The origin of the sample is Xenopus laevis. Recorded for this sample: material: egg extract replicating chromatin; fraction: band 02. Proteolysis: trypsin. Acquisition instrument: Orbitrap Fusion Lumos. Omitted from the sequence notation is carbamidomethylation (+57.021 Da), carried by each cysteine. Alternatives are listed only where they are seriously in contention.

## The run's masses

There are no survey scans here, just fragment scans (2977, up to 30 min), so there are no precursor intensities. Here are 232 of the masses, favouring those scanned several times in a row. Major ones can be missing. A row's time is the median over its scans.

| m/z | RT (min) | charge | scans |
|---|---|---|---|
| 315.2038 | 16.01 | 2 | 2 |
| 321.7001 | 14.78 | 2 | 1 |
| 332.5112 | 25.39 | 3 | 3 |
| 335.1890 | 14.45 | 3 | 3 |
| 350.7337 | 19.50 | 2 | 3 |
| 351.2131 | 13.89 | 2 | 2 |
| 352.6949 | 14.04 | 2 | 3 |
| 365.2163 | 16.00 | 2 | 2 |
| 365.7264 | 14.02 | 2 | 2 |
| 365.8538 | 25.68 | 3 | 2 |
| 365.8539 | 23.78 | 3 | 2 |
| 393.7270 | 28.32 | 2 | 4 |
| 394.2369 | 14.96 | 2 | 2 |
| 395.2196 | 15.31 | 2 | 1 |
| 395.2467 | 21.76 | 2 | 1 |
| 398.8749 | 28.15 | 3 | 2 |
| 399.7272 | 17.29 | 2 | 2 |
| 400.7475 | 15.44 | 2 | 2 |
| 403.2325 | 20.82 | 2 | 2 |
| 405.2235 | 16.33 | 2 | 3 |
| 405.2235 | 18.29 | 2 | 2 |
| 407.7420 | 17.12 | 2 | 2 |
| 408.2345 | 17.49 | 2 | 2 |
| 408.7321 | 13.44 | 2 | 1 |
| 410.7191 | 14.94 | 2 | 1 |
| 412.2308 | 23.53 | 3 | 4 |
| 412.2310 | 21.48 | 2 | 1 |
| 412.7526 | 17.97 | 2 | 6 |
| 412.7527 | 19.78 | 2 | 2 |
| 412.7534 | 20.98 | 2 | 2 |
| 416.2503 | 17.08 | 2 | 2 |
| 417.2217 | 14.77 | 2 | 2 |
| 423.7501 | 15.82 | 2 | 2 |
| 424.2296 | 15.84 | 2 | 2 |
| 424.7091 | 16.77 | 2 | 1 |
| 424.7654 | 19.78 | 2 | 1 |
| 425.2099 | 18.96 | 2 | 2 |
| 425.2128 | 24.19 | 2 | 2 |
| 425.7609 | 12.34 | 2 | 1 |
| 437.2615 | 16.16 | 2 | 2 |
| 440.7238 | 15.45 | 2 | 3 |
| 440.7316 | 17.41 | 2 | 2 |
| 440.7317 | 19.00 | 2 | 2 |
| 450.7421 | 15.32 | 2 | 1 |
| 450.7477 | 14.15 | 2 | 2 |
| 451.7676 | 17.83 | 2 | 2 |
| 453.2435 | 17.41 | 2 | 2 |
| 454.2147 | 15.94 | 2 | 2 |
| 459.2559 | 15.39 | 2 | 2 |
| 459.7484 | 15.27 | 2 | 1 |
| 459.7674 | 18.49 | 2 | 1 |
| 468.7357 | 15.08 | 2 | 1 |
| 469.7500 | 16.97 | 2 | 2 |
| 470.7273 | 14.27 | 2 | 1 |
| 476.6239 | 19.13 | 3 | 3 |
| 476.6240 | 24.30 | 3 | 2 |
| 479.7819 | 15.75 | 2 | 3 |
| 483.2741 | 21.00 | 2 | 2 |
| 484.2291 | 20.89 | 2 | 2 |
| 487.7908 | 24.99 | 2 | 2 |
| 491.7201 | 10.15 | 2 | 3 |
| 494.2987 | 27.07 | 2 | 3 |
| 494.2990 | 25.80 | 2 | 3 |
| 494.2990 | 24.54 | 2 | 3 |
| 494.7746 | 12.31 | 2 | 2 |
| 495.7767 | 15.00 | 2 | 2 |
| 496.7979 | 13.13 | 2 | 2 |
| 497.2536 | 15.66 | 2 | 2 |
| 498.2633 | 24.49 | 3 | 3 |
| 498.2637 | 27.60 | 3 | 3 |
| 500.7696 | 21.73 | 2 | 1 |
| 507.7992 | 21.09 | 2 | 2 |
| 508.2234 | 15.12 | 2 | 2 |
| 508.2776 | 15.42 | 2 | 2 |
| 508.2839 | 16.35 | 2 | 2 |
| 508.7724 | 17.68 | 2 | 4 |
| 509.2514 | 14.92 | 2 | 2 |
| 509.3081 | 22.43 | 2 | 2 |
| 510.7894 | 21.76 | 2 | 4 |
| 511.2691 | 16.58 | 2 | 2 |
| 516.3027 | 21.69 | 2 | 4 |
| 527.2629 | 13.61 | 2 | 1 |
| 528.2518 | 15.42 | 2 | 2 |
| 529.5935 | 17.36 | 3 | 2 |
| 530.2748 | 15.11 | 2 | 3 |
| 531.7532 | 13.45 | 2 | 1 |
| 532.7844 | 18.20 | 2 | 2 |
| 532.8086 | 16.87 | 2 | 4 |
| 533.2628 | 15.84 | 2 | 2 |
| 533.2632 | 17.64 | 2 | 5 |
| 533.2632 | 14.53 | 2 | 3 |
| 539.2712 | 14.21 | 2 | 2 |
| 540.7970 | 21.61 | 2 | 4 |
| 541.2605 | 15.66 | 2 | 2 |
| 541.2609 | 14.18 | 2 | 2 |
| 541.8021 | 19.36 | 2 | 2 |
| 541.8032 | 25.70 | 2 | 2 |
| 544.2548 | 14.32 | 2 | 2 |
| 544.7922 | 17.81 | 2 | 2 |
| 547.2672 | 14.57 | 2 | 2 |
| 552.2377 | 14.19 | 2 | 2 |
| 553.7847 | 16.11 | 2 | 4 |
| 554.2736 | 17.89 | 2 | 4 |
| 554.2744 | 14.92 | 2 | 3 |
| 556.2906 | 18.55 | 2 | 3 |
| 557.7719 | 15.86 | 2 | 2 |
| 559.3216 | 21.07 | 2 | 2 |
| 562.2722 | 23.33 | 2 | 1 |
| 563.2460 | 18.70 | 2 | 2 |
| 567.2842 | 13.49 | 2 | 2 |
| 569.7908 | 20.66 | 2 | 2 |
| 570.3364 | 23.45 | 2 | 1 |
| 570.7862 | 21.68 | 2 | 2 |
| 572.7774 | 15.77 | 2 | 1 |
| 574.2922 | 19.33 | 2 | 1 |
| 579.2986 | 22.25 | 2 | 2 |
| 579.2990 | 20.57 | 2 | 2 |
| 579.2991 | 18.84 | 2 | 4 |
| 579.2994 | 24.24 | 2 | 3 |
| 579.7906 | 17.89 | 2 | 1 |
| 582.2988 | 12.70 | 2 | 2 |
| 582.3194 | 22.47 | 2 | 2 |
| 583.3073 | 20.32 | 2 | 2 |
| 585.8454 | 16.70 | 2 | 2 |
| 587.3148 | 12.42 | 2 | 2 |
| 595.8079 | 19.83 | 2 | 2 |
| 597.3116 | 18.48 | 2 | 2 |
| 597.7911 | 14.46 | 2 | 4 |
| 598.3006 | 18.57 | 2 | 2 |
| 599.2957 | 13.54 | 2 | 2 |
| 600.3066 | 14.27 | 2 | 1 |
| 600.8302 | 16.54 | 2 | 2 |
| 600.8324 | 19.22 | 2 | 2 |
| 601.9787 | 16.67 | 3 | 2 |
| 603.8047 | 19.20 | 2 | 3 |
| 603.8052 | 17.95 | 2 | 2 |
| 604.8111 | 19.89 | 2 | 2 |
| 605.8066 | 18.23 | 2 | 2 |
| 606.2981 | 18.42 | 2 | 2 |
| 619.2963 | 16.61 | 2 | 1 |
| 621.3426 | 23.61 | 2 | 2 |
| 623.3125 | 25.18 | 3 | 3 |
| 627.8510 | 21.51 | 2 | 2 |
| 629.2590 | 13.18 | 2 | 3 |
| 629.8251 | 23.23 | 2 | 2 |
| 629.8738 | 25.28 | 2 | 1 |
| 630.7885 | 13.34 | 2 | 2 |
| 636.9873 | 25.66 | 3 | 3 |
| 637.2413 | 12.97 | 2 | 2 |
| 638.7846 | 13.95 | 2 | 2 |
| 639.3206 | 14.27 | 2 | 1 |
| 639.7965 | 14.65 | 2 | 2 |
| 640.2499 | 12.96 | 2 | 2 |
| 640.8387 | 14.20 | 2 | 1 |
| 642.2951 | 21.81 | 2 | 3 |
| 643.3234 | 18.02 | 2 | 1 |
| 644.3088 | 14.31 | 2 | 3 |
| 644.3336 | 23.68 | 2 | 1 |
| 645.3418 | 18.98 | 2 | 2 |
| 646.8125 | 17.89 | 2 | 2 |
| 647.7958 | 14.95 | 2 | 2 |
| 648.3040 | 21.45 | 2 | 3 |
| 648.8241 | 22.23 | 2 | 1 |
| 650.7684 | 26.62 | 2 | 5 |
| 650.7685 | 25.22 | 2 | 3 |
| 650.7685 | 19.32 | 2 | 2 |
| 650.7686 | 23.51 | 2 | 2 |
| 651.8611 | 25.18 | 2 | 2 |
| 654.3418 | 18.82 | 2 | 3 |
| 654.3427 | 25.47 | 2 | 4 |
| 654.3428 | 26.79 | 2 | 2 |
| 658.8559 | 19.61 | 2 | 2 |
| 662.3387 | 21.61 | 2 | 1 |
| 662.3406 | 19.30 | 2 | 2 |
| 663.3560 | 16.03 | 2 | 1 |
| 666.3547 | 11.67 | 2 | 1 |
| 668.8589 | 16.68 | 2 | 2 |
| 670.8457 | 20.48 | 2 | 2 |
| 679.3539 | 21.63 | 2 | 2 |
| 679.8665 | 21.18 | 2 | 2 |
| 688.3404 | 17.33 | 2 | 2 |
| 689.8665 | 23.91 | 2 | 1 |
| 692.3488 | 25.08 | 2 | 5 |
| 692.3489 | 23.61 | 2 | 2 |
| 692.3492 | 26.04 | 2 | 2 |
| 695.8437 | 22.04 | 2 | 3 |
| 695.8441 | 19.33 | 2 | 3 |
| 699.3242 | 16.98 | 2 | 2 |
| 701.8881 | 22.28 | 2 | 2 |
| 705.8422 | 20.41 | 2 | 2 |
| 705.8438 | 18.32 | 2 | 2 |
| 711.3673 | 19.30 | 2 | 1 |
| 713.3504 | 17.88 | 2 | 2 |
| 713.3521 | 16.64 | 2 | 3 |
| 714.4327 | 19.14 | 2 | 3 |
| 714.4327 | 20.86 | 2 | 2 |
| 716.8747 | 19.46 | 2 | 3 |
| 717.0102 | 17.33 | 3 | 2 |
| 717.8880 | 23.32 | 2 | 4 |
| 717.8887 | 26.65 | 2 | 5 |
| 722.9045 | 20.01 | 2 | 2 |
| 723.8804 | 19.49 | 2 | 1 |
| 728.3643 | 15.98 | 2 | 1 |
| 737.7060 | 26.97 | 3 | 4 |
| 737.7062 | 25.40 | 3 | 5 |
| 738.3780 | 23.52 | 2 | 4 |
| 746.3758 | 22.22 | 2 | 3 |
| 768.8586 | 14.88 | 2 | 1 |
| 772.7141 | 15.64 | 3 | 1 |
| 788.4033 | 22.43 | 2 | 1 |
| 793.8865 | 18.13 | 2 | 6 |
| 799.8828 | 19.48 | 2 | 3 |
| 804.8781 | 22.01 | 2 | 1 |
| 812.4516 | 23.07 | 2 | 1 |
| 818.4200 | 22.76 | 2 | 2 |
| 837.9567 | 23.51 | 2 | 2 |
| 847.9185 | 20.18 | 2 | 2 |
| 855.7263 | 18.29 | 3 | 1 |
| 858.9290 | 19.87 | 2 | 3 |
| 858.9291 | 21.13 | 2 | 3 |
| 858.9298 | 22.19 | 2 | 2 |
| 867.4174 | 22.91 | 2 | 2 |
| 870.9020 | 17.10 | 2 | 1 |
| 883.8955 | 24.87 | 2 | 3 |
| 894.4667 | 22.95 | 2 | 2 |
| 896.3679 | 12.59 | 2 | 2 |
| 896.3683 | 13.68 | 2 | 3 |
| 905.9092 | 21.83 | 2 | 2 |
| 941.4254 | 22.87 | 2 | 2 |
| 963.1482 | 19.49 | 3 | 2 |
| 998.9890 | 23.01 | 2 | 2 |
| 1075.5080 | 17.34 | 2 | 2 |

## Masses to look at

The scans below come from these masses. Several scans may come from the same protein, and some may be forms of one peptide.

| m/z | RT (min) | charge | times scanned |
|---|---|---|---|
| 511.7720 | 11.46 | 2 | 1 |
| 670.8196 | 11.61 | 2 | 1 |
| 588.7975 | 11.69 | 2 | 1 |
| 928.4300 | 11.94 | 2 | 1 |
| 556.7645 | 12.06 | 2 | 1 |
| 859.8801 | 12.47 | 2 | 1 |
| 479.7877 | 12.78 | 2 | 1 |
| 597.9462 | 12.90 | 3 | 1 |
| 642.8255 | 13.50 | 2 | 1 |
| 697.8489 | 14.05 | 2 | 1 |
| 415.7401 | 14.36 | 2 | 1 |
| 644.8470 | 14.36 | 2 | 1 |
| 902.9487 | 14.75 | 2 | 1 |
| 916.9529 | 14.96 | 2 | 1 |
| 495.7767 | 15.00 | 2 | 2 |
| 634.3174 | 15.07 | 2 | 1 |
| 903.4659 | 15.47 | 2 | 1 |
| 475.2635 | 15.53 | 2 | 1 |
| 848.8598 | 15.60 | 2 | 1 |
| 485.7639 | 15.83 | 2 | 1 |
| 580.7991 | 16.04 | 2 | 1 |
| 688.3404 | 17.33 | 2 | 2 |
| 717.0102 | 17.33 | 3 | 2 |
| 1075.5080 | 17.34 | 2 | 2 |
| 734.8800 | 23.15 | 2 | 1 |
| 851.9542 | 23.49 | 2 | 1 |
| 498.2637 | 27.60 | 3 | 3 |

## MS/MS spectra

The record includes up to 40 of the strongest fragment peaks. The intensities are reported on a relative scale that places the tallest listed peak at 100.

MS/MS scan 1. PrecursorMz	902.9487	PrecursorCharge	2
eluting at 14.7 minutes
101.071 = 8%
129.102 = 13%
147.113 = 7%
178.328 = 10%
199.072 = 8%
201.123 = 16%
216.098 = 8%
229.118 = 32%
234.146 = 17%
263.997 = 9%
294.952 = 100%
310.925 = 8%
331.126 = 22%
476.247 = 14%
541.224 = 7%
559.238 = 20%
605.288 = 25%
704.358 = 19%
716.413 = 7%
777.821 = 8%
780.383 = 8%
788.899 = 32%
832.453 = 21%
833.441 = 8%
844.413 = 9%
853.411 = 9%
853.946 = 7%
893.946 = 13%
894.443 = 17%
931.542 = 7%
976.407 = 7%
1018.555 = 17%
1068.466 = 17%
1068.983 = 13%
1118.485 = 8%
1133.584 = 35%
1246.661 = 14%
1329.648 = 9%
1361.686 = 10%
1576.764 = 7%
Top candidate: VESQDIDSVKVENQSK (99%)
Identified fragments: y1 = 147.113, y2 = 234.146, y4 = 476.247, y5 = 605.288, y6 = 704.358, y7 = 832.453, y9 = 1018.555, y10 = 1133.584, y11 = 1246.661, y12 = 1361.686, y14 = 1576.764, y14^2 = 788.899, y15^2 = 853.411, b2 = 229.118, b5 = 559.238, b12 = 1329.648, y1-H2O = 129.102, y14-NH3^2 = 780.383, y15-H2O^2 = 844.413, b5-H2O = 541.224, a2 = 201.123, p-H2O^2 = 893.946, p-NH3^2 = 894.443, int. SQ = 216.098, int. SQD = 331.126, immonium Q = 101.071

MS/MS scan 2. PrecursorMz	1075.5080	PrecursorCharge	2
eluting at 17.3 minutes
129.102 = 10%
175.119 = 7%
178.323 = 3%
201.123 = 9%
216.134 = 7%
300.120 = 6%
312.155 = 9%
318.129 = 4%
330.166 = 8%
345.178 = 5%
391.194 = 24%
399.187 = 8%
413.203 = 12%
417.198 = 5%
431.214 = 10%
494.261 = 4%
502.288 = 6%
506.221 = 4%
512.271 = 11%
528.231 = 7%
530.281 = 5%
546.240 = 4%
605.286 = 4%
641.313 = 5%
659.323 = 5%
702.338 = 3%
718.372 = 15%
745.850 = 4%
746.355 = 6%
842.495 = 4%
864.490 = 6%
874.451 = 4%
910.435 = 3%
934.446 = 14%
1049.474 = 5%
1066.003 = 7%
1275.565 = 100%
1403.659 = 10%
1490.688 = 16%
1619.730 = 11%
Top candidate: LSETVESKPEDTDIVDSER as its M+1 isotope (99%)
Identified fragments: y1 = 175.119, y3 = 391.194, y4 = 506.221, y5 = 605.286, y6 = 718.372, y8 = 934.446, y9 = 1049.474, y11 = 1275.565, y12 = 1403.659, y12^2 = 702.338, y13 = 1490.688, y13^2 = 745.850, y14 = 1619.730, y16^2 = 910.435, b2 = 201.123, b3 = 330.166, b4 = 431.214, b5 = 530.281, b6 = 659.323, b7 = 746.355, b8 = 874.451, b3-H2O = 312.155, b4-H2O = 413.203, b5-H2O = 512.271, b6-H2O = 641.313, a5 = 502.288, p-H2O^2 = 1066.003, int. SK = 216.134, int. SET-H2O = 300.120, int. SET = 318.129, int. ESK = 345.178, int. SETV = 417.198

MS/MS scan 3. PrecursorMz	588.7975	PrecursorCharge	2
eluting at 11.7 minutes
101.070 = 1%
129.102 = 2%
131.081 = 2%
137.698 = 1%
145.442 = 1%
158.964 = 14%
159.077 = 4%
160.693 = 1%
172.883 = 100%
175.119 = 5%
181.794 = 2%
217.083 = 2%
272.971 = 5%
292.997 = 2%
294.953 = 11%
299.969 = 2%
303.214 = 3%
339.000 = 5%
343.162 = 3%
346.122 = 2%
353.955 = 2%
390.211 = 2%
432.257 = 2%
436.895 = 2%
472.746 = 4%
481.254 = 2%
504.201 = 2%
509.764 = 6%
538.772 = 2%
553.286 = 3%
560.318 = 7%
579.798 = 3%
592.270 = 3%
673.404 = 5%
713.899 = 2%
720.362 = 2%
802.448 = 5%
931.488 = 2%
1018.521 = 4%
Top candidate: ASSEEIQEKR (99%)
Identified fragments: y1 = 175.119, y2 = 303.214, y3 = 432.257, y4 = 560.318, y5 = 673.404, y6 = 802.448, y7 = 931.488, y8 = 1018.521, y8^2 = 509.764, y9^2 = 553.286, b2 = 159.077, b5 = 504.201, a2 = 131.081, p-H2O^2 = 579.798, immonium Q = 101.070
Looks chimeric with: VDQLKSDQSR (2+), giving b3 = 343.162, y3 = 390.211, y5 = 592.270, y6 = 720.362

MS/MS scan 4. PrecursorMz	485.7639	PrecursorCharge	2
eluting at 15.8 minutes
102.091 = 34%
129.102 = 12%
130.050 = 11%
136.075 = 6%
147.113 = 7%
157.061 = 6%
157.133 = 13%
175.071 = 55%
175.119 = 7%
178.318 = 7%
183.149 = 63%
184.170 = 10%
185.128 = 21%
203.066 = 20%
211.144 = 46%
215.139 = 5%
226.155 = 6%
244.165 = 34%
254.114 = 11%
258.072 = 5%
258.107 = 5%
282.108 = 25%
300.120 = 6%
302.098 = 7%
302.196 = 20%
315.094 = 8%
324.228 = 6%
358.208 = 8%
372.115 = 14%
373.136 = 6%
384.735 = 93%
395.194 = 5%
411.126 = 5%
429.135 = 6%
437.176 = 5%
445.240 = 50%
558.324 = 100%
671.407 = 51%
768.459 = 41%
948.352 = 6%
Top candidate: DSPLISNPK (99%)
Identified fragments: y1 = 147.113, y2 = 244.165, y3 = 358.208, y4 = 445.240, y5 = 558.324, y6 = 671.407, y7 = 768.459, y7^2 = 384.735, b2 = 203.066, b3 = 300.120, y1-H2O = 129.102, y2-H2O = 226.155, b3-H2O = 282.108, b4-H2O = 395.194, a2 = 175.071, int. PL-CO = 183.149, int. PL = 211.144, int. PLI = 324.228

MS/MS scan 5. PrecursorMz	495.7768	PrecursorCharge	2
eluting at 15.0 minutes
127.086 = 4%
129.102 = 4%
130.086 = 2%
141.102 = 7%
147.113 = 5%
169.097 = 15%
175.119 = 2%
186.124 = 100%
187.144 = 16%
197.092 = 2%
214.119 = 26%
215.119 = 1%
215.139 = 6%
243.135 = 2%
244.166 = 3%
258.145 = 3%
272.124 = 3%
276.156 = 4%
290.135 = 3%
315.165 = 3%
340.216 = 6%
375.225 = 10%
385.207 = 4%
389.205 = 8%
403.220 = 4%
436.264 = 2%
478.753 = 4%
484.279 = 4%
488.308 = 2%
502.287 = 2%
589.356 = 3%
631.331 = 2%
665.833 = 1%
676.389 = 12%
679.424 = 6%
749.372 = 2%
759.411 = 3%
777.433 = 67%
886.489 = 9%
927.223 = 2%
Top candidate: NVTSTIVEK (99%)
Identified fragments: y1 = 147.113, y2 = 276.156, y3 = 375.225, y4 = 488.308, y5 = 589.356, y6 = 676.389, y7 = 777.433, b2 = 214.119, b3 = 315.165, y1-H2O = 129.102, y1-NH3 = 130.086, y2-H2O = 258.145, b2-NH3 = 197.092, a2 = 186.124, int. TI-CO = 187.144, int. TI = 215.139, int. TST-H2O = 272.124, int. TST = 290.135, int. VTST = 389.205, int. TSTI = 403.220

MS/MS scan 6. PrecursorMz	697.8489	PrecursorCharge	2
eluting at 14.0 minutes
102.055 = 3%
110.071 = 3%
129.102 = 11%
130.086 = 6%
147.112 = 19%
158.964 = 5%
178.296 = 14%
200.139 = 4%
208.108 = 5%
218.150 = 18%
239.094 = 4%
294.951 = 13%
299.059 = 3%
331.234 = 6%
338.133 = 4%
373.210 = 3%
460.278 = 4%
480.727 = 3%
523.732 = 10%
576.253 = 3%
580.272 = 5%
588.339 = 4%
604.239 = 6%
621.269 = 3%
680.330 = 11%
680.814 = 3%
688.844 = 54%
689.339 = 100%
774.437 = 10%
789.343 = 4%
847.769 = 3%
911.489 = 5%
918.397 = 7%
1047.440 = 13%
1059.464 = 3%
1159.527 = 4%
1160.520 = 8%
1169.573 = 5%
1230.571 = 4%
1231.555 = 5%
Top candidate: QPEEHSVQELAK (99%)
Identified fragments: y1 = 147.112, y2 = 218.150, y3 = 331.234, y4 = 460.278, y5 = 588.339, y7 = 774.437, y8 = 911.489, y10 = 1169.573, b5 = 621.269, y1-H2O = 129.102, y1-NH3 = 130.086, y2-H2O = 200.139, b2-H2O = 208.108, b3-NH3 = 338.133, b5-NH3 = 604.239, b7-H2O = 789.343, b8-NH3 = 918.397, b9-NH3 = 1047.440, b9-H2O^2 = 523.732, b10-H2O = 1159.527, b10-NH3 = 1160.520, b10-H2O^2 = 580.272, b11-H2O = 1230.571, b11-NH3 = 1231.555, p-H2O^2 = 688.844, p-NH3^2 = 689.339, immonium E = 102.055, immonium H = 110.071

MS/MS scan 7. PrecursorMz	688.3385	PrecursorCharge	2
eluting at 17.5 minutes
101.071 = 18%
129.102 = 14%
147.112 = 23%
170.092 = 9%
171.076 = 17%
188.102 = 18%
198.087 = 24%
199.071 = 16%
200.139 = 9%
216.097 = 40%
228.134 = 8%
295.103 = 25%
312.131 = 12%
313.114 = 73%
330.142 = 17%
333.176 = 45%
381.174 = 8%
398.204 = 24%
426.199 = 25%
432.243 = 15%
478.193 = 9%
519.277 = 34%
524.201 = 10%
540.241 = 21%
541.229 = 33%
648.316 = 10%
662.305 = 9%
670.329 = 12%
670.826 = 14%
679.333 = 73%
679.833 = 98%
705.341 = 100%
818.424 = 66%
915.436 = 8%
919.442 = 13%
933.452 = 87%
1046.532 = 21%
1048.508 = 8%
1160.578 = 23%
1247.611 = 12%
Top candidate: QSNLDLGESVGEK (99%)
Identified fragments: y1 = 147.112, y3 = 333.176, y4 = 432.243, y5 = 519.277, y6 = 648.316, y7 = 705.341, y8 = 818.424, y9 = 933.452, y10 = 1046.532, y11 = 1160.578, y12 = 1247.611, b2 = 216.097, b3 = 330.142, y1-H2O = 129.102, y9-H2O = 915.436, b2-H2O = 198.087, b2-NH3 = 199.071, b3-H2O = 312.131, b3-NH3 = 313.114, b4-NH3 = 426.199, b5-H2O = 540.241, b5-NH3 = 541.229, a1 = 101.071, a2 = 188.102, p-H2O^2 = 679.333, int. NL-CO = 200.139, int. NL = 228.134, p-H2O^2 isotope = 679.833

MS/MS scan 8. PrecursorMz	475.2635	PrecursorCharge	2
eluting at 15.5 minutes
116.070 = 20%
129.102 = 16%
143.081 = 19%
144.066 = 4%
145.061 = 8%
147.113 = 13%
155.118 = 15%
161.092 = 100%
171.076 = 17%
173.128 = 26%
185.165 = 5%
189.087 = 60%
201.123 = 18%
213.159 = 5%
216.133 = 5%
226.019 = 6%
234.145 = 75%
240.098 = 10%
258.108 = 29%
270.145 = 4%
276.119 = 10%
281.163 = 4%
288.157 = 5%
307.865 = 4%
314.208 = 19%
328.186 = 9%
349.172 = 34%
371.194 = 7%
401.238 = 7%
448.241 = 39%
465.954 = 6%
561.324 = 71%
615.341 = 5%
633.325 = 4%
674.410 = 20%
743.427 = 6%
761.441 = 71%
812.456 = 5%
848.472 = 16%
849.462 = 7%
Top candidate: TSSILVDSK (99%)
Identified fragments: y1 = 147.113, y2 = 234.145, y3 = 349.172, y4 = 448.241, y5 = 561.324, y5^2 = 281.163, y6 = 674.410, y7 = 761.441, y8 = 848.472, b2 = 189.087, b3 = 276.119, y1-H2O = 129.102, y2-H2O = 216.133, y7-H2O = 743.427, b2-H2O = 171.076, b3-H2O = 258.108, b4-H2O = 371.194, a2 = 161.092, int. SI-CO = 173.128, int. LV-CO = 185.165, int. SI = 201.123, int. LV = 213.159, int. SSI-H2O = 270.145, int. SSI = 288.157, int. SIL = 314.208, int. LVD = 328.186, int. SSIL = 401.238

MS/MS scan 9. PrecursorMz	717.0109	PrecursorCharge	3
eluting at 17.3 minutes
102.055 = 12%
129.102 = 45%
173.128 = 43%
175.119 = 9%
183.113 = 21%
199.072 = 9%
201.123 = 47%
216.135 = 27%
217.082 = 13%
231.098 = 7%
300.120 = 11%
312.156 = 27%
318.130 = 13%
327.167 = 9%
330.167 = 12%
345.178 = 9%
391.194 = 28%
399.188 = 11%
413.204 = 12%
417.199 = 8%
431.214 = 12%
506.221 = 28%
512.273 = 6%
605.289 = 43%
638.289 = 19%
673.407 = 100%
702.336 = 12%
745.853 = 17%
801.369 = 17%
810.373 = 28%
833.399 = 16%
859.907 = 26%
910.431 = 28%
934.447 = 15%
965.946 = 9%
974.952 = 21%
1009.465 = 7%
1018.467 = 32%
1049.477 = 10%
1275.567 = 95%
Top candidate: LSETVESKPEDTDIVDSER (99%)
Identified fragments: y1 = 175.119, y3 = 391.194, y4 = 506.221, y5 = 605.289, y7 = 833.399, y7^2 = 417.199, y8 = 934.447, y9 = 1049.477, y11 = 1275.567, y11^2 = 638.289, y12^2 = 702.336, y13^2 = 745.853, y14^2 = 810.373, y15^2 = 859.907, y16^2 = 910.431, y17^2 = 974.952, y18^2 = 1018.467, b2 = 201.123, b3 = 330.167, b4 = 431.214, y14-H2O^2 = 801.369, y17-H2O^2 = 965.946, y18-H2O^2 = 1009.465, b2-H2O = 183.113, b3-H2O = 312.156, b4-H2O = 413.204, b5-H2O = 512.273, a2 = 173.128, int. SE-H2O = 199.072, int. SK = 216.135, int. SE = 217.082, int. ET = 231.098, int. SET-H2O = 300.120, int. SET = 318.130, int. ESK-H2O = 327.167, int. ESK = 345.178, immonium E = 102.055

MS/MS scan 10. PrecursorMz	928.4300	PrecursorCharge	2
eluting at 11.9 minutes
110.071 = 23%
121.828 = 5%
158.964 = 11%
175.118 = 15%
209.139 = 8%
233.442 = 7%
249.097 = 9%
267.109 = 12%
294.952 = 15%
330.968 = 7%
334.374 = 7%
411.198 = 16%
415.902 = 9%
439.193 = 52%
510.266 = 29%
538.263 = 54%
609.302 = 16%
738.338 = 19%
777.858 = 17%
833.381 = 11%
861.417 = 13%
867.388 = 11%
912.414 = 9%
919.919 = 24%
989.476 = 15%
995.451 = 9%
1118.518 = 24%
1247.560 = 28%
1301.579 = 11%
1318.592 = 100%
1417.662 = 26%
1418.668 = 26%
Top candidate: ATEHVAEEQQQSNGATR (99%)
Identified fragments: y1 = 175.118, y8 = 861.417, y9 = 989.476, y10 = 1118.518, y11 = 1247.560, y12 = 1318.592, y13 = 1417.662, y14^2 = 777.858, b4 = 439.193, b5 = 538.263, b6 = 609.302, b7 = 738.338, b8 = 867.388, b9 = 995.451, y12-NH3 = 1301.579, y15-H2O^2 = 833.381, a4 = 411.198, a5 = 510.266, p-NH3^2 = 919.919, int. EH-H2O = 249.097, int. EH = 267.109, immonium H = 110.071, y13 isotope = 1418.668

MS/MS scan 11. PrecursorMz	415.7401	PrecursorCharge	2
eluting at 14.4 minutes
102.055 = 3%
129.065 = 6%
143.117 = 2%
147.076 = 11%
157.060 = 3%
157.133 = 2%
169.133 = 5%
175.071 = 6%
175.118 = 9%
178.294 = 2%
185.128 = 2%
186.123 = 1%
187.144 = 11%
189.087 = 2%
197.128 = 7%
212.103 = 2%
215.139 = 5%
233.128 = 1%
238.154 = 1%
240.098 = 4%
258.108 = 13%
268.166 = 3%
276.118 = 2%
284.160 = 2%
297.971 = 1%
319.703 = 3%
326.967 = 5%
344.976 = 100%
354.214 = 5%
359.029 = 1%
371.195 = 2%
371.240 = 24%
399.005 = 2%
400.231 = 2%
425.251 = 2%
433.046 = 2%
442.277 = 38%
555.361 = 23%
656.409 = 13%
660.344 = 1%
Top candidate: SSTLAPVR (99%)
Identified fragments: y1 = 175.118, y3 = 371.240, y4 = 442.277, y5 = 555.361, y6 = 656.409, b2 = 175.071, b3 = 276.118, y3-NH3 = 354.214, y4-NH3 = 425.251, y6-H2O^2 = 319.703, b2-H2O = 157.060, b3-H2O = 258.108, b4-H2O = 371.195, a2 = 147.076, int. LA-CO = 157.133, int. PV-CO = 169.133, int. LA = 185.128, int. TL-CO = 187.144, int. ST = 189.087, int. PV = 197.128, int. TL = 215.139, int. APV = 268.166

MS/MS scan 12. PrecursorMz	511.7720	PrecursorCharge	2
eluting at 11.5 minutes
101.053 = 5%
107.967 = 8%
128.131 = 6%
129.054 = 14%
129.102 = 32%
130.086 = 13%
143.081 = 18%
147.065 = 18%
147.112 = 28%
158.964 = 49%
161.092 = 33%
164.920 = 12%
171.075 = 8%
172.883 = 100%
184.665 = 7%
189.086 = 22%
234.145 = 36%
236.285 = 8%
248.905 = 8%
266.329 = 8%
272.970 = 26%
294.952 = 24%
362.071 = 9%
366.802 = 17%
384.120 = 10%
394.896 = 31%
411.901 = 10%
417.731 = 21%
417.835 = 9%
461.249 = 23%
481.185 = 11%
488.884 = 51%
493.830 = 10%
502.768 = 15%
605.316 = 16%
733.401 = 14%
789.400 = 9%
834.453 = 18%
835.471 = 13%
Top candidate: TSTKEELSK (99%)
Identified fragments: y1 = 147.112, y2 = 234.145, y5 = 605.316, y6 = 733.401, y7 = 834.453, y7^2 = 417.731, y8^2 = 461.249, b2 = 189.086, b7 = 789.400, y1-H2O = 129.102, y1-NH3 = 130.086, b2-H2O = 171.075, a2 = 161.092, p-H2O^2 = 502.768

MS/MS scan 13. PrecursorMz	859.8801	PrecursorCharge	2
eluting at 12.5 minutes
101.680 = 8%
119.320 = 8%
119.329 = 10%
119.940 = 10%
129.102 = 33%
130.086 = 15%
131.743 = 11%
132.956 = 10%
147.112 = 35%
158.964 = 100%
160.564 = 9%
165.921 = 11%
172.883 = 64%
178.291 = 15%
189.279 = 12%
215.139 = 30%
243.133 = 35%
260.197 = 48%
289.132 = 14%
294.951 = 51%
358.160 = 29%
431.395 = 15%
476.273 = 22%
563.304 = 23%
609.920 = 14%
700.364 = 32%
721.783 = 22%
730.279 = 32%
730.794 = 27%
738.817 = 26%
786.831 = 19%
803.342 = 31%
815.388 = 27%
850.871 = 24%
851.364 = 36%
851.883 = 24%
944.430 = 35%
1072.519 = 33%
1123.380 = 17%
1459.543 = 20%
Top candidate: IEDECKEDHSSELK (99%)
Identified fragments: y1 = 147.112, y2 = 260.197, y4 = 476.273, y5 = 563.304, y6 = 700.364, y7 = 815.388, y8 = 944.430, y9 = 1072.519, y12^2 = 738.817, y13^2 = 803.342, b2 = 243.133, b3 = 358.160, b12 = 1459.543, b12^2 = 730.279, b13^2 = 786.831, y1-H2O = 129.102, y1-NH3 = 130.086, b12-NH3^2 = 721.783, a2 = 215.139, p-H2O^2 = 850.871, p-NH3^2 = 851.364, int. CK = 289.132

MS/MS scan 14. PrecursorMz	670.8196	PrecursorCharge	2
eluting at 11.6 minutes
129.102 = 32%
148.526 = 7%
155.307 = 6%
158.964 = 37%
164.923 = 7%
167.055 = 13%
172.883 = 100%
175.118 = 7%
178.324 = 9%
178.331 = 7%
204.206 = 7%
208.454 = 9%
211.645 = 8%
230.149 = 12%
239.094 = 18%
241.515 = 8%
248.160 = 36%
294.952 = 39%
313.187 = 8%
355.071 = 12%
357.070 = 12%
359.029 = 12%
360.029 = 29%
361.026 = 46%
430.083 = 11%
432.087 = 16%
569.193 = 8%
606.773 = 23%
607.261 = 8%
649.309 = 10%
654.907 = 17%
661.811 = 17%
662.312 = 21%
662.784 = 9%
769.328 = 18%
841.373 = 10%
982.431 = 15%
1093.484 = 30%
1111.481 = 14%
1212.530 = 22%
Top candidate: KTEAAAPASEDTK + a sodium ion in place of a proton (+21.982 Da) (site open) (40%)
Identified fragments: y2 = 248.160, y7 = 769.328, y10 = 982.431, y11 = 1111.481, y12 = 1212.530, y12^2 = 606.773, b2 = 230.149, b11 = 1093.484, y1-H2O = 129.102, p-H2O^2 = 661.811, p-NH3^2 = 662.312

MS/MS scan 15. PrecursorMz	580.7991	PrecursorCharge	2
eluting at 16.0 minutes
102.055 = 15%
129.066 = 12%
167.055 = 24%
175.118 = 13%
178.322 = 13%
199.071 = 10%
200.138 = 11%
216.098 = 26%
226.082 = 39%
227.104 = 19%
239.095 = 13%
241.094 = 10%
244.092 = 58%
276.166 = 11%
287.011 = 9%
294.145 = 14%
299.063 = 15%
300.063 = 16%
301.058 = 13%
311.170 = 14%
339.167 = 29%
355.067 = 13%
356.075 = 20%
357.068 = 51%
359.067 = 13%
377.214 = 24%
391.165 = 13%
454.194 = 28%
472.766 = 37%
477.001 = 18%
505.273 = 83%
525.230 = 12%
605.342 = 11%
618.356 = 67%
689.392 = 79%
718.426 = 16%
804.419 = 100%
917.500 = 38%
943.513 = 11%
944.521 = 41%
Top candidate: ENLDAIQTTR (99%)
Identified fragments: y1 = 175.118, y2 = 276.166, y3 = 377.214, y4 = 505.273, y5 = 618.356, y6 = 689.392, y7 = 804.419, y8 = 917.500, b2 = 244.092, b2-H2O = 226.082, b3-H2O = 339.167, b4-H2O = 454.194, b5-H2O = 525.230, a1 = 102.055, a2 = 216.098

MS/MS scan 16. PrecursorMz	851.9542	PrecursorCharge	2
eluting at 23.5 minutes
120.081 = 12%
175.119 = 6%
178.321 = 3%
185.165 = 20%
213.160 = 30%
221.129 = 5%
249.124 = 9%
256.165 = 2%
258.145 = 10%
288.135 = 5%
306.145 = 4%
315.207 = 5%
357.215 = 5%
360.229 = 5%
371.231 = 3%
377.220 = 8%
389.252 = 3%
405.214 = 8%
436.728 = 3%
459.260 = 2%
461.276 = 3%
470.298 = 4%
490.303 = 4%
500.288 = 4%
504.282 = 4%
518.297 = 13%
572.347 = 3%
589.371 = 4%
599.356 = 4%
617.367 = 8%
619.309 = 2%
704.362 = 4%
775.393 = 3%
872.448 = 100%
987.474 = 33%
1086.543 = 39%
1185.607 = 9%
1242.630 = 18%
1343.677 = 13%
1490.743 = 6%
Top candidate: VLFTGVVDPAGEETIR (99%)
Identified fragments: y1 = 175.119, y3 = 389.252, y6 = 704.362, y7 = 775.393, y8 = 872.448, y8^2 = 436.728, y9 = 987.474, y10 = 1086.543, y12 = 1242.630, y13 = 1343.677, y14 = 1490.743, b2 = 213.160, b3 = 360.229, b4 = 461.276, b5 = 518.297, b6 = 617.367, b12 = 1185.607, b5-H2O = 500.288, b6-H2O = 599.356, a2 = 185.165, a5 = 490.303, a6 = 589.371, int. FT-CO = 221.129, int. FT = 249.124, int. GVV = 256.165, int. TGV = 258.145, int. FTG-H2O = 288.135, int. FTG = 306.145, int. TGVV = 357.215, int. FTGV = 405.214, immonium F = 120.081

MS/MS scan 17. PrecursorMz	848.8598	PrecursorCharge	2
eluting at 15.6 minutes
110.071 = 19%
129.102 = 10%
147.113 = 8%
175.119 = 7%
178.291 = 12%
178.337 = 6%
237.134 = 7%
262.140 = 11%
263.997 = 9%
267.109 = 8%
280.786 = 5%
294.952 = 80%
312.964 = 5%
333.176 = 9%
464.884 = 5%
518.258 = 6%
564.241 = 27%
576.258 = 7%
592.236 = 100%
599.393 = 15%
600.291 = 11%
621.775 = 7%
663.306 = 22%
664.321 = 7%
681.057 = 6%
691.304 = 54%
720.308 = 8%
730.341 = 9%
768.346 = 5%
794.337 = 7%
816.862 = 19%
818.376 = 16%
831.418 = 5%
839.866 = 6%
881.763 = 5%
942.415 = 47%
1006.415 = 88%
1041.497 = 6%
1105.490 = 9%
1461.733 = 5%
Top candidate: [Gln->pyro-Glu]-QVDEHVPDM[Oxidation]EGQADK (99%)
Identified fragments: y1 = 147.113, y2 = 262.140, y3 = 333.176, y5 = 518.258, y7 = 794.337, y9 = 1006.415, y10 = 1105.490, y11^2 = 621.775, b5 = 592.236, b6 = 691.304, y1-H2O = 129.102, y7-CH4SO = 730.341, y9-CH4SO = 942.415, a5 = 564.241, a6 = 663.306, p-CH4SO^2 = 816.862, int. HV = 237.134, int. EH = 267.109, immonium H = 110.071

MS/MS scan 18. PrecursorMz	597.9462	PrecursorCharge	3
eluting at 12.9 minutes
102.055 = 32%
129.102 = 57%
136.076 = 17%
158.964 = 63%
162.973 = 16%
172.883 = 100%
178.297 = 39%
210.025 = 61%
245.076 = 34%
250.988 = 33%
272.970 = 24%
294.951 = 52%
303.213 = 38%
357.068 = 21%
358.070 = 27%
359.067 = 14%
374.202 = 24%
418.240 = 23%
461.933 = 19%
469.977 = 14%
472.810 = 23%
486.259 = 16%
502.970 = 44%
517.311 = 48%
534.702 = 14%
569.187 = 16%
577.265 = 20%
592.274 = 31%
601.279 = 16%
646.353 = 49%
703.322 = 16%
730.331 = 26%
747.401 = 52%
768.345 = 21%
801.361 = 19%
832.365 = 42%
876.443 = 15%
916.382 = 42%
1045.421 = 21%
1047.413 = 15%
Top candidate: KEEVDEADETEVDRK (99%)
Identified fragments: y2 = 303.213, y3 = 418.240, y4 = 517.311, y5 = 646.353, y6 = 747.401, y6^2 = 374.202, y7 = 876.443, y12^2 = 703.322, y14^2 = 832.365, b4 = 486.259, b5 = 601.279, b6 = 730.331, b7 = 801.361, b8 = 916.382, b9 = 1045.421, y1-H2O = 129.102, p-NH3^3 = 592.274, immonium E = 102.055

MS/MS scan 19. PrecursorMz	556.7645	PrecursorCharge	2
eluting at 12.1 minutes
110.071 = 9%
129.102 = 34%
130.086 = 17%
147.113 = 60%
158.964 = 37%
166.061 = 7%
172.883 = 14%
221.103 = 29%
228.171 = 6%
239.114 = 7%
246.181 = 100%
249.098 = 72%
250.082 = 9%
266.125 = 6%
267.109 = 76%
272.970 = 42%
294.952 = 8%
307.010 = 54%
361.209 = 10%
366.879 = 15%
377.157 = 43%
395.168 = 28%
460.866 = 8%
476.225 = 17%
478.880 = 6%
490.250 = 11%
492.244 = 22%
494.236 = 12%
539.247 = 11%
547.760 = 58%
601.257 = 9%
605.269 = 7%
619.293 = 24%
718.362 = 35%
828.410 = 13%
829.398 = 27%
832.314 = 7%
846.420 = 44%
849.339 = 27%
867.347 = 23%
Top candidate: EHQVEEDVK (99%)
Identified fragments: y1 = 147.113, y2 = 246.181, y3 = 361.209, y4 = 490.250, y5 = 619.293, y6 = 718.362, y7 = 846.420, y8^2 = 492.244, b2 = 267.109, b3 = 395.168, b4 = 494.236, b7 = 867.347, y1-H2O = 129.102, y1-NH3 = 130.086, y2-H2O = 228.171, y7-H2O = 828.410, y7-NH3 = 829.398, b2-H2O = 249.098, b3-H2O = 377.157, b4-H2O = 476.225, b5-H2O = 605.269, b7-H2O = 849.339, a2 = 239.114, p-H2O^2 = 547.760, int. HQ = 266.125, immonium H = 110.071

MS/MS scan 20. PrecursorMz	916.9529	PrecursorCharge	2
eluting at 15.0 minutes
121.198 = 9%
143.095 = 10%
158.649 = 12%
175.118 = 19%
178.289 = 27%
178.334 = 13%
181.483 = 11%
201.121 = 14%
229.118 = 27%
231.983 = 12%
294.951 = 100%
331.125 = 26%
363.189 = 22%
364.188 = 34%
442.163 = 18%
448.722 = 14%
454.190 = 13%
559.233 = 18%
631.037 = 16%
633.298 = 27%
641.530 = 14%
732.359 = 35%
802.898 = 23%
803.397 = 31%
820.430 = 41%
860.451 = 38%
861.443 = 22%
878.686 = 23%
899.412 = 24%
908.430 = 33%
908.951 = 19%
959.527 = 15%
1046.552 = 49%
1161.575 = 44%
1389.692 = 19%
Top candidate: VESQDIDSVKVENQSR (99%)
Identified fragments: y1 = 175.118, y5 = 633.298, y6 = 732.359, y7 = 860.451, y8 = 959.527, y9 = 1046.552, y10 = 1161.575, y12 = 1389.692, y14^2 = 802.898, b2 = 229.118, b5 = 559.233, a2 = 201.121, p-NH3^2 = 908.430, int. SQD = 331.125, y14^2 isotope = 803.397

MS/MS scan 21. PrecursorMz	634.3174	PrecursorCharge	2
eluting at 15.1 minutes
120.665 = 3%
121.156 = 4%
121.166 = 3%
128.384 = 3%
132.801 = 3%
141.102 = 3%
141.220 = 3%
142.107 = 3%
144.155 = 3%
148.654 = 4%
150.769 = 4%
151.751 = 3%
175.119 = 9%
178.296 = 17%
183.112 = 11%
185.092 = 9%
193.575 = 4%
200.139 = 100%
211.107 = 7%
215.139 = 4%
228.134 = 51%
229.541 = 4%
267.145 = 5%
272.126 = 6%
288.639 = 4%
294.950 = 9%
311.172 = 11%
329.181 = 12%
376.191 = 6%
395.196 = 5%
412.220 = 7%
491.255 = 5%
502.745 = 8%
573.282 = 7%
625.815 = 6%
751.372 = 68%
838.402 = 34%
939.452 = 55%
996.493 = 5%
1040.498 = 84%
Top candidate: NLTTSPYTSQR (99%)
Identified fragments: y1 = 175.119, y4 = 491.255, y6 = 751.372, y6^2 = 376.191, y7 = 838.402, y8 = 939.452, y9 = 1040.498, b2 = 228.134, b3 = 329.181, b2-NH3 = 211.107, b3-H2O = 311.172, b4-H2O = 412.220, a2 = 200.139, int. SP = 185.092, int. LT = 215.139

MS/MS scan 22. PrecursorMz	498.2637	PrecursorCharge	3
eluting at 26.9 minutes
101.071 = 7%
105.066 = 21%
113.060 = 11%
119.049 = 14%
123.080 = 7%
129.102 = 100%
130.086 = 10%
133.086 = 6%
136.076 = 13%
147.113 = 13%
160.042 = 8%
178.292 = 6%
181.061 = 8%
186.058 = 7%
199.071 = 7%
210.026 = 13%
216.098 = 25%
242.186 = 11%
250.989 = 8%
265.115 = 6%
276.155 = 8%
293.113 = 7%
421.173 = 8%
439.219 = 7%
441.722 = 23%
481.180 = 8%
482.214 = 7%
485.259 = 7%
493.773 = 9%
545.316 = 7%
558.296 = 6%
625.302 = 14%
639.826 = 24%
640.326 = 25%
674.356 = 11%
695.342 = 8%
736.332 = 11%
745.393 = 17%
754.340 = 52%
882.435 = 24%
Top candidate: unidentified

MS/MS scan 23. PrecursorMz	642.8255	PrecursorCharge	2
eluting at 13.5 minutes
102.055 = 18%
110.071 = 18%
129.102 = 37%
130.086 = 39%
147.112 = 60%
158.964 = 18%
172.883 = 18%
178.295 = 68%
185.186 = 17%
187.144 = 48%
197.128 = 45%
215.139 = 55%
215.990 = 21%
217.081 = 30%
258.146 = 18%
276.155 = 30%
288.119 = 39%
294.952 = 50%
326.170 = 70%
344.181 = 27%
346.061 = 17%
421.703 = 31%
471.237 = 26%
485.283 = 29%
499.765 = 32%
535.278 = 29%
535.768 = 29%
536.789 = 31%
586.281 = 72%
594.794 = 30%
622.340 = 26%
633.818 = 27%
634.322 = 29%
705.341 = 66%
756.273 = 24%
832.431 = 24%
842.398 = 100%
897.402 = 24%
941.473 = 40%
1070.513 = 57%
Top candidate: ITEVHSDNLEK (99%)
Identified fragments: y1 = 147.112, y2 = 276.155, y6 = 705.341, y7 = 842.398, y7^2 = 421.703, y8 = 941.473, y8^2 = 471.237, y9 = 1070.513, y10^2 = 586.281, b2 = 215.139, b3 = 344.181, y1-H2O = 129.102, y1-NH3 = 130.086, y2-H2O = 258.146, b2-H2O = 197.128, b3-H2O = 326.170, a2 = 187.144, p-H2O^2 = 633.818, immonium E = 102.055, immonium H = 110.071, p-H2O^2 isotope = 634.322

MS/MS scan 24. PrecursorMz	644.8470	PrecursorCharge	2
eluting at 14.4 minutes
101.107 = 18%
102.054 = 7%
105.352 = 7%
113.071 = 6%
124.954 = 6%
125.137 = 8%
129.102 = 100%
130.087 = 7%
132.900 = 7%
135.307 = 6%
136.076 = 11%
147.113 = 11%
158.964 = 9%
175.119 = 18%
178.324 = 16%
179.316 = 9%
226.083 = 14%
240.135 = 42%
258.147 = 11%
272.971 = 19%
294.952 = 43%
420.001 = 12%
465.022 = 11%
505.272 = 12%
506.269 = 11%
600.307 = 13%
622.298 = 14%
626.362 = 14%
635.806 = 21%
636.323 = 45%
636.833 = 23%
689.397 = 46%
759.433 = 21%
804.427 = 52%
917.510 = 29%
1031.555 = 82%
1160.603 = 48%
Compared with scan 15, the neutral mass is about 128.10 Da heavier. Shared peaks include that scan's y1, y4, y6, y7 and y8.
Top candidate: KENLDAIQTTR (99%)
Identified fragments: y1 = 175.119, y4 = 505.272, y6 = 689.397, y7 = 804.427, y8 = 917.510, y9 = 1031.555, y10 = 1160.603, b2 = 258.147, b5 = 600.307, b2-H2O = 240.135, a1 = 101.107, immonium E = 102.054

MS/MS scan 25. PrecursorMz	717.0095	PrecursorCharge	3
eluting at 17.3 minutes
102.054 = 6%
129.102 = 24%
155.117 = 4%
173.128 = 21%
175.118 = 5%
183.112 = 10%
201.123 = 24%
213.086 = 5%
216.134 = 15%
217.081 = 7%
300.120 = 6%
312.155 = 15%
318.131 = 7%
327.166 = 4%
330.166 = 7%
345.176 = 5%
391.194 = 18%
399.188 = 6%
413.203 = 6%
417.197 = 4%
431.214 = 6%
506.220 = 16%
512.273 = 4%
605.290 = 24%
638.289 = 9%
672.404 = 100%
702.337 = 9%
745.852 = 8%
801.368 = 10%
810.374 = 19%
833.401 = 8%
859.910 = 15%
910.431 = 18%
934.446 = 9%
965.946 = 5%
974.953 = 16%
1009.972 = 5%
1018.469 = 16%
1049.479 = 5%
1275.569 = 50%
The same precursor as scan 9 and at about the same time. Recurring here: that scan's y11^2, y12^2, y13^2, y14^2, y15^2, y16^2, y17^2 and y18^2.
Top candidate: LSETVESKPEDTDIVDSER (99%)
Identified fragments: y1 = 175.118, y3 = 391.194, y4 = 506.220, y5 = 605.290, y7 = 833.401, y8 = 934.446, y9 = 1049.479, y11 = 1275.569, y11^2 = 638.289, y12^2 = 702.337, y13^2 = 745.852, y14^2 = 810.374, y15^2 = 859.910, y16^2 = 910.431, y17^2 = 974.953, y18^2 = 1018.469, b2 = 201.123, b3 = 330.166, b4 = 431.214, y14-H2O^2 = 801.368, y17-H2O^2 = 965.946, b2-H2O = 183.112, b3-H2O = 312.155, b4-H2O = 413.203, b5-H2O = 512.273, a2 = 173.128, int. SK = 216.134, int. SE = 217.081, int. SET-H2O = 300.120, int. SET = 318.131, int. ESK-H2O = 327.166, int. ESK = 345.176, int. SETV = 417.197, immonium E = 102.054

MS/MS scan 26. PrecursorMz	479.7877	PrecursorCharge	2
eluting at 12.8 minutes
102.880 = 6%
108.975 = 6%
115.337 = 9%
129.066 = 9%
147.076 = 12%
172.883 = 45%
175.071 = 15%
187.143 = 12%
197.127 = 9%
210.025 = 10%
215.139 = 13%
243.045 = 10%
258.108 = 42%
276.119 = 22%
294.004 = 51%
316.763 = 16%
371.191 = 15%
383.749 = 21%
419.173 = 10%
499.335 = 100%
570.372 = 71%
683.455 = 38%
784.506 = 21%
Against scan 11, this peptide measures about 128.10 Da heavier. Shared peaks include that scan's b2 and b3. Moved by the same mass: scan 11's y3 to 499.335 (y4 here), y4 to 570.372 (y5 here), y5 to 683.455 (y6 here), y6 to 784.506 (y7 here).
Top candidate: SSTLAPVRK (99%)
Identified fragments: y4 = 499.335, y5 = 570.372, y6 = 683.455, y7 = 784.506, b2 = 175.071, b3 = 276.119, y7-H2O^2 = 383.749, b3-H2O = 258.108, b4-H2O = 371.191, a2 = 147.076, int. TL-CO = 187.143, int. PV = 197.127, int. TL = 215.139

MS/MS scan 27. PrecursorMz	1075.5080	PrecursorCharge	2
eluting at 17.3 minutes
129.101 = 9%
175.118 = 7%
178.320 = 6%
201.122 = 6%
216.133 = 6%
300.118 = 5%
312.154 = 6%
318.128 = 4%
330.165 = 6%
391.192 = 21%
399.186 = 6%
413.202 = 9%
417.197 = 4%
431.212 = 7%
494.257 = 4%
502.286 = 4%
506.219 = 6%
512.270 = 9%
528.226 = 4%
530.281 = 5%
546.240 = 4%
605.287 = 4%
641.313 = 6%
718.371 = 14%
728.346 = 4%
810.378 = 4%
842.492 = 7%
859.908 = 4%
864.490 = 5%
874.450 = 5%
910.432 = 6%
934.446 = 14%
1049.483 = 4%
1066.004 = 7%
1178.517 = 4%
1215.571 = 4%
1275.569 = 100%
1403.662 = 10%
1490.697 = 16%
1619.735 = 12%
Top candidate: LSETVESKPEDTDIVDSER as its M+1 isotope (99%)
Identified fragments: y1 = 175.118, y3 = 391.192, y4 = 506.219, y5 = 605.287, y6 = 718.371, y8 = 934.446, y10 = 1178.517, y11 = 1275.569, y12 = 1403.662, y13 = 1490.697, y14 = 1619.735, y14^2 = 810.378, y15^2 = 859.908, y16^2 = 910.432, b2 = 201.122, b3 = 330.165, b4 = 431.212, b5 = 530.281, b8 = 874.450, b11 = 1215.571, b3-H2O = 312.154, b4-H2O = 413.202, b5-H2O = 512.270, b6-H2O = 641.313, b7-H2O = 728.346, a5 = 502.286, p-H2O^2 = 1066.004, int. SK = 216.133, int. SET-H2O = 300.118, int. SET = 318.128, int. SETV = 417.197

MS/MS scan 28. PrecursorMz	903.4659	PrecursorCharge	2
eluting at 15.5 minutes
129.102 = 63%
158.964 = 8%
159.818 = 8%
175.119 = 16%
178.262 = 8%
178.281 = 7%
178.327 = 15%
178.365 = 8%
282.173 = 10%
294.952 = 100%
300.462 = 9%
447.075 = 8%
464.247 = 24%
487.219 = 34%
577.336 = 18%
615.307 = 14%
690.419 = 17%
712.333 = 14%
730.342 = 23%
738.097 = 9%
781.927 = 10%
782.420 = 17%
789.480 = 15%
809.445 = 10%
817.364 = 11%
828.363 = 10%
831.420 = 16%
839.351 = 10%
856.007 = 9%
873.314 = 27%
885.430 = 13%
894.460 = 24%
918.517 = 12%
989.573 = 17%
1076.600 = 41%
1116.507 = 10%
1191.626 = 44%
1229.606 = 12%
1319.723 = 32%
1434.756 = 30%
Top candidate: GGEKDKDSAEVIISTTR (99%)
Identified fragments: y1 = 175.119, y4 = 464.247, y5 = 577.336, y6 = 690.419, y7 = 789.480, y8 = 918.517, y9 = 989.573, y10 = 1076.600, y11 = 1191.626, y12 = 1319.723, y13 = 1434.756, y14^2 = 781.927, b5 = 487.219, b6 = 615.307, b7 = 730.342, b8 = 817.364, b11 = 1116.507, b12 = 1229.606, b7-H2O = 712.333, p-H2O^2 = 894.460

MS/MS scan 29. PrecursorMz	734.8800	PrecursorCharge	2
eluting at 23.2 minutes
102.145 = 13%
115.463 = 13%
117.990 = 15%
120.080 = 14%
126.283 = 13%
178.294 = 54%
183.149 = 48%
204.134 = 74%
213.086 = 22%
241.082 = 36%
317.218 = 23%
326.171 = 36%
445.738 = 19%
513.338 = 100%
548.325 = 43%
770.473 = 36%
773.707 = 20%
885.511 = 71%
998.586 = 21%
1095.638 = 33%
Top candidate: EEDPIDGSIPVIGK (99%)
Identified fragments: y2 = 204.134, y3 = 317.218, y5 = 513.338, y8 = 770.473, y10 = 998.586, y11 = 1095.638, y11^2 = 548.325, b2-H2O = 241.082, int. DP = 213.086, int. DPI = 326.171

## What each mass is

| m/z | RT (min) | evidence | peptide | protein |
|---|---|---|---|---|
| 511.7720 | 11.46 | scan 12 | TSTKEELSK | mdc1.L |
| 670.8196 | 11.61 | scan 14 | KTEAAAPASEDTK and a sodium ion in place of a proton (+21.982 Da), position not fixed by the fragments (only a guess) | mdc1.L, if the peptide is right |
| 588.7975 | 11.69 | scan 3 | ASSEEIQEKR | a variant or close relative of mdc1.L |
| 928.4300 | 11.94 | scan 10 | ATEHVAEEQQQSNGATR | a variant or close relative of mdc1.L |
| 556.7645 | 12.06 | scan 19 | EHQVEEDVK | a variant or close relative of mdc1.L |
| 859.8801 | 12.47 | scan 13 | IEDECKEDHSSELK | mdc1.L |
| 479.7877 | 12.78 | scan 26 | SSTLAPVRK | mdc1.L |
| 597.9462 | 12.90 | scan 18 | KEEVDEADETEVDRK | mdc1.L |
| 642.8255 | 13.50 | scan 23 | ITEVHSDNLEK | mdc1.L |
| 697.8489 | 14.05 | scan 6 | QPEEHSVQELAK | mdc1.L |
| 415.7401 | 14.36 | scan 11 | SSTLAPVR | mdc1.L |
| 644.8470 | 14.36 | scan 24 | KENLDAIQTTR | mdc1.L |
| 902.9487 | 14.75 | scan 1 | VESQDIDSVKVENQSK | a variant or close relative of mdc1.L |
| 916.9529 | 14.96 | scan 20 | VESQDIDSVKVENQSR | mdc1.L |
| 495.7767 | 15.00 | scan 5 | NVTSTIVEK | mdc1.L |
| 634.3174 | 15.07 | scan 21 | NLTTSPYTSQR | mdc1.L |
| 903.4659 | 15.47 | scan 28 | GGEKDKDSAEVIISTTR | mdc1.L |
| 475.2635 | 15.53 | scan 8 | TSSILVDSK | mdc1.L |
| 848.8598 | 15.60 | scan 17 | [Gln->pyro-Glu]-QVDEHVPDM[Oxidation]EGQADK | mdc1.L |
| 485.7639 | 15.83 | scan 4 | DSPLISNPK | mdc1.L |
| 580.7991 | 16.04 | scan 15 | ENLDAIQTTR | mdc1.L |
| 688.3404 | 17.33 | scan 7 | QSNLDLGESVGEK | mdc1.L |
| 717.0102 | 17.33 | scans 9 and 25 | LSETVESKPEDTDIVDSER | mdc1.L |
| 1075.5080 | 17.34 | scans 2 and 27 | LSETVESKPEDTDIVDSER as its M+1 isotope | mdc1.L |
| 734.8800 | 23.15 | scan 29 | EEDPIDGSIPVIGK | mdc1.L |
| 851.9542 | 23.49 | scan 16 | VLFTGVVDPAGEETIR | mdc1.L |
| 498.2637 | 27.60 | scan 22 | unknown | - |

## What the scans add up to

- Scans 1, 2, 3, 4, 5, 6, 7, 8, 9, 10, 11, 12, 13, 15, 16, 17, 18, 19, 20, 21, 23, 24, 25, 26, 27, 28 and 29: 24 peptides of Mediator of DNA damage checkpoint protein 1 (mdc1.L, A0A8J0TJ65) or of its close relatives. Scan 14 may belong here too.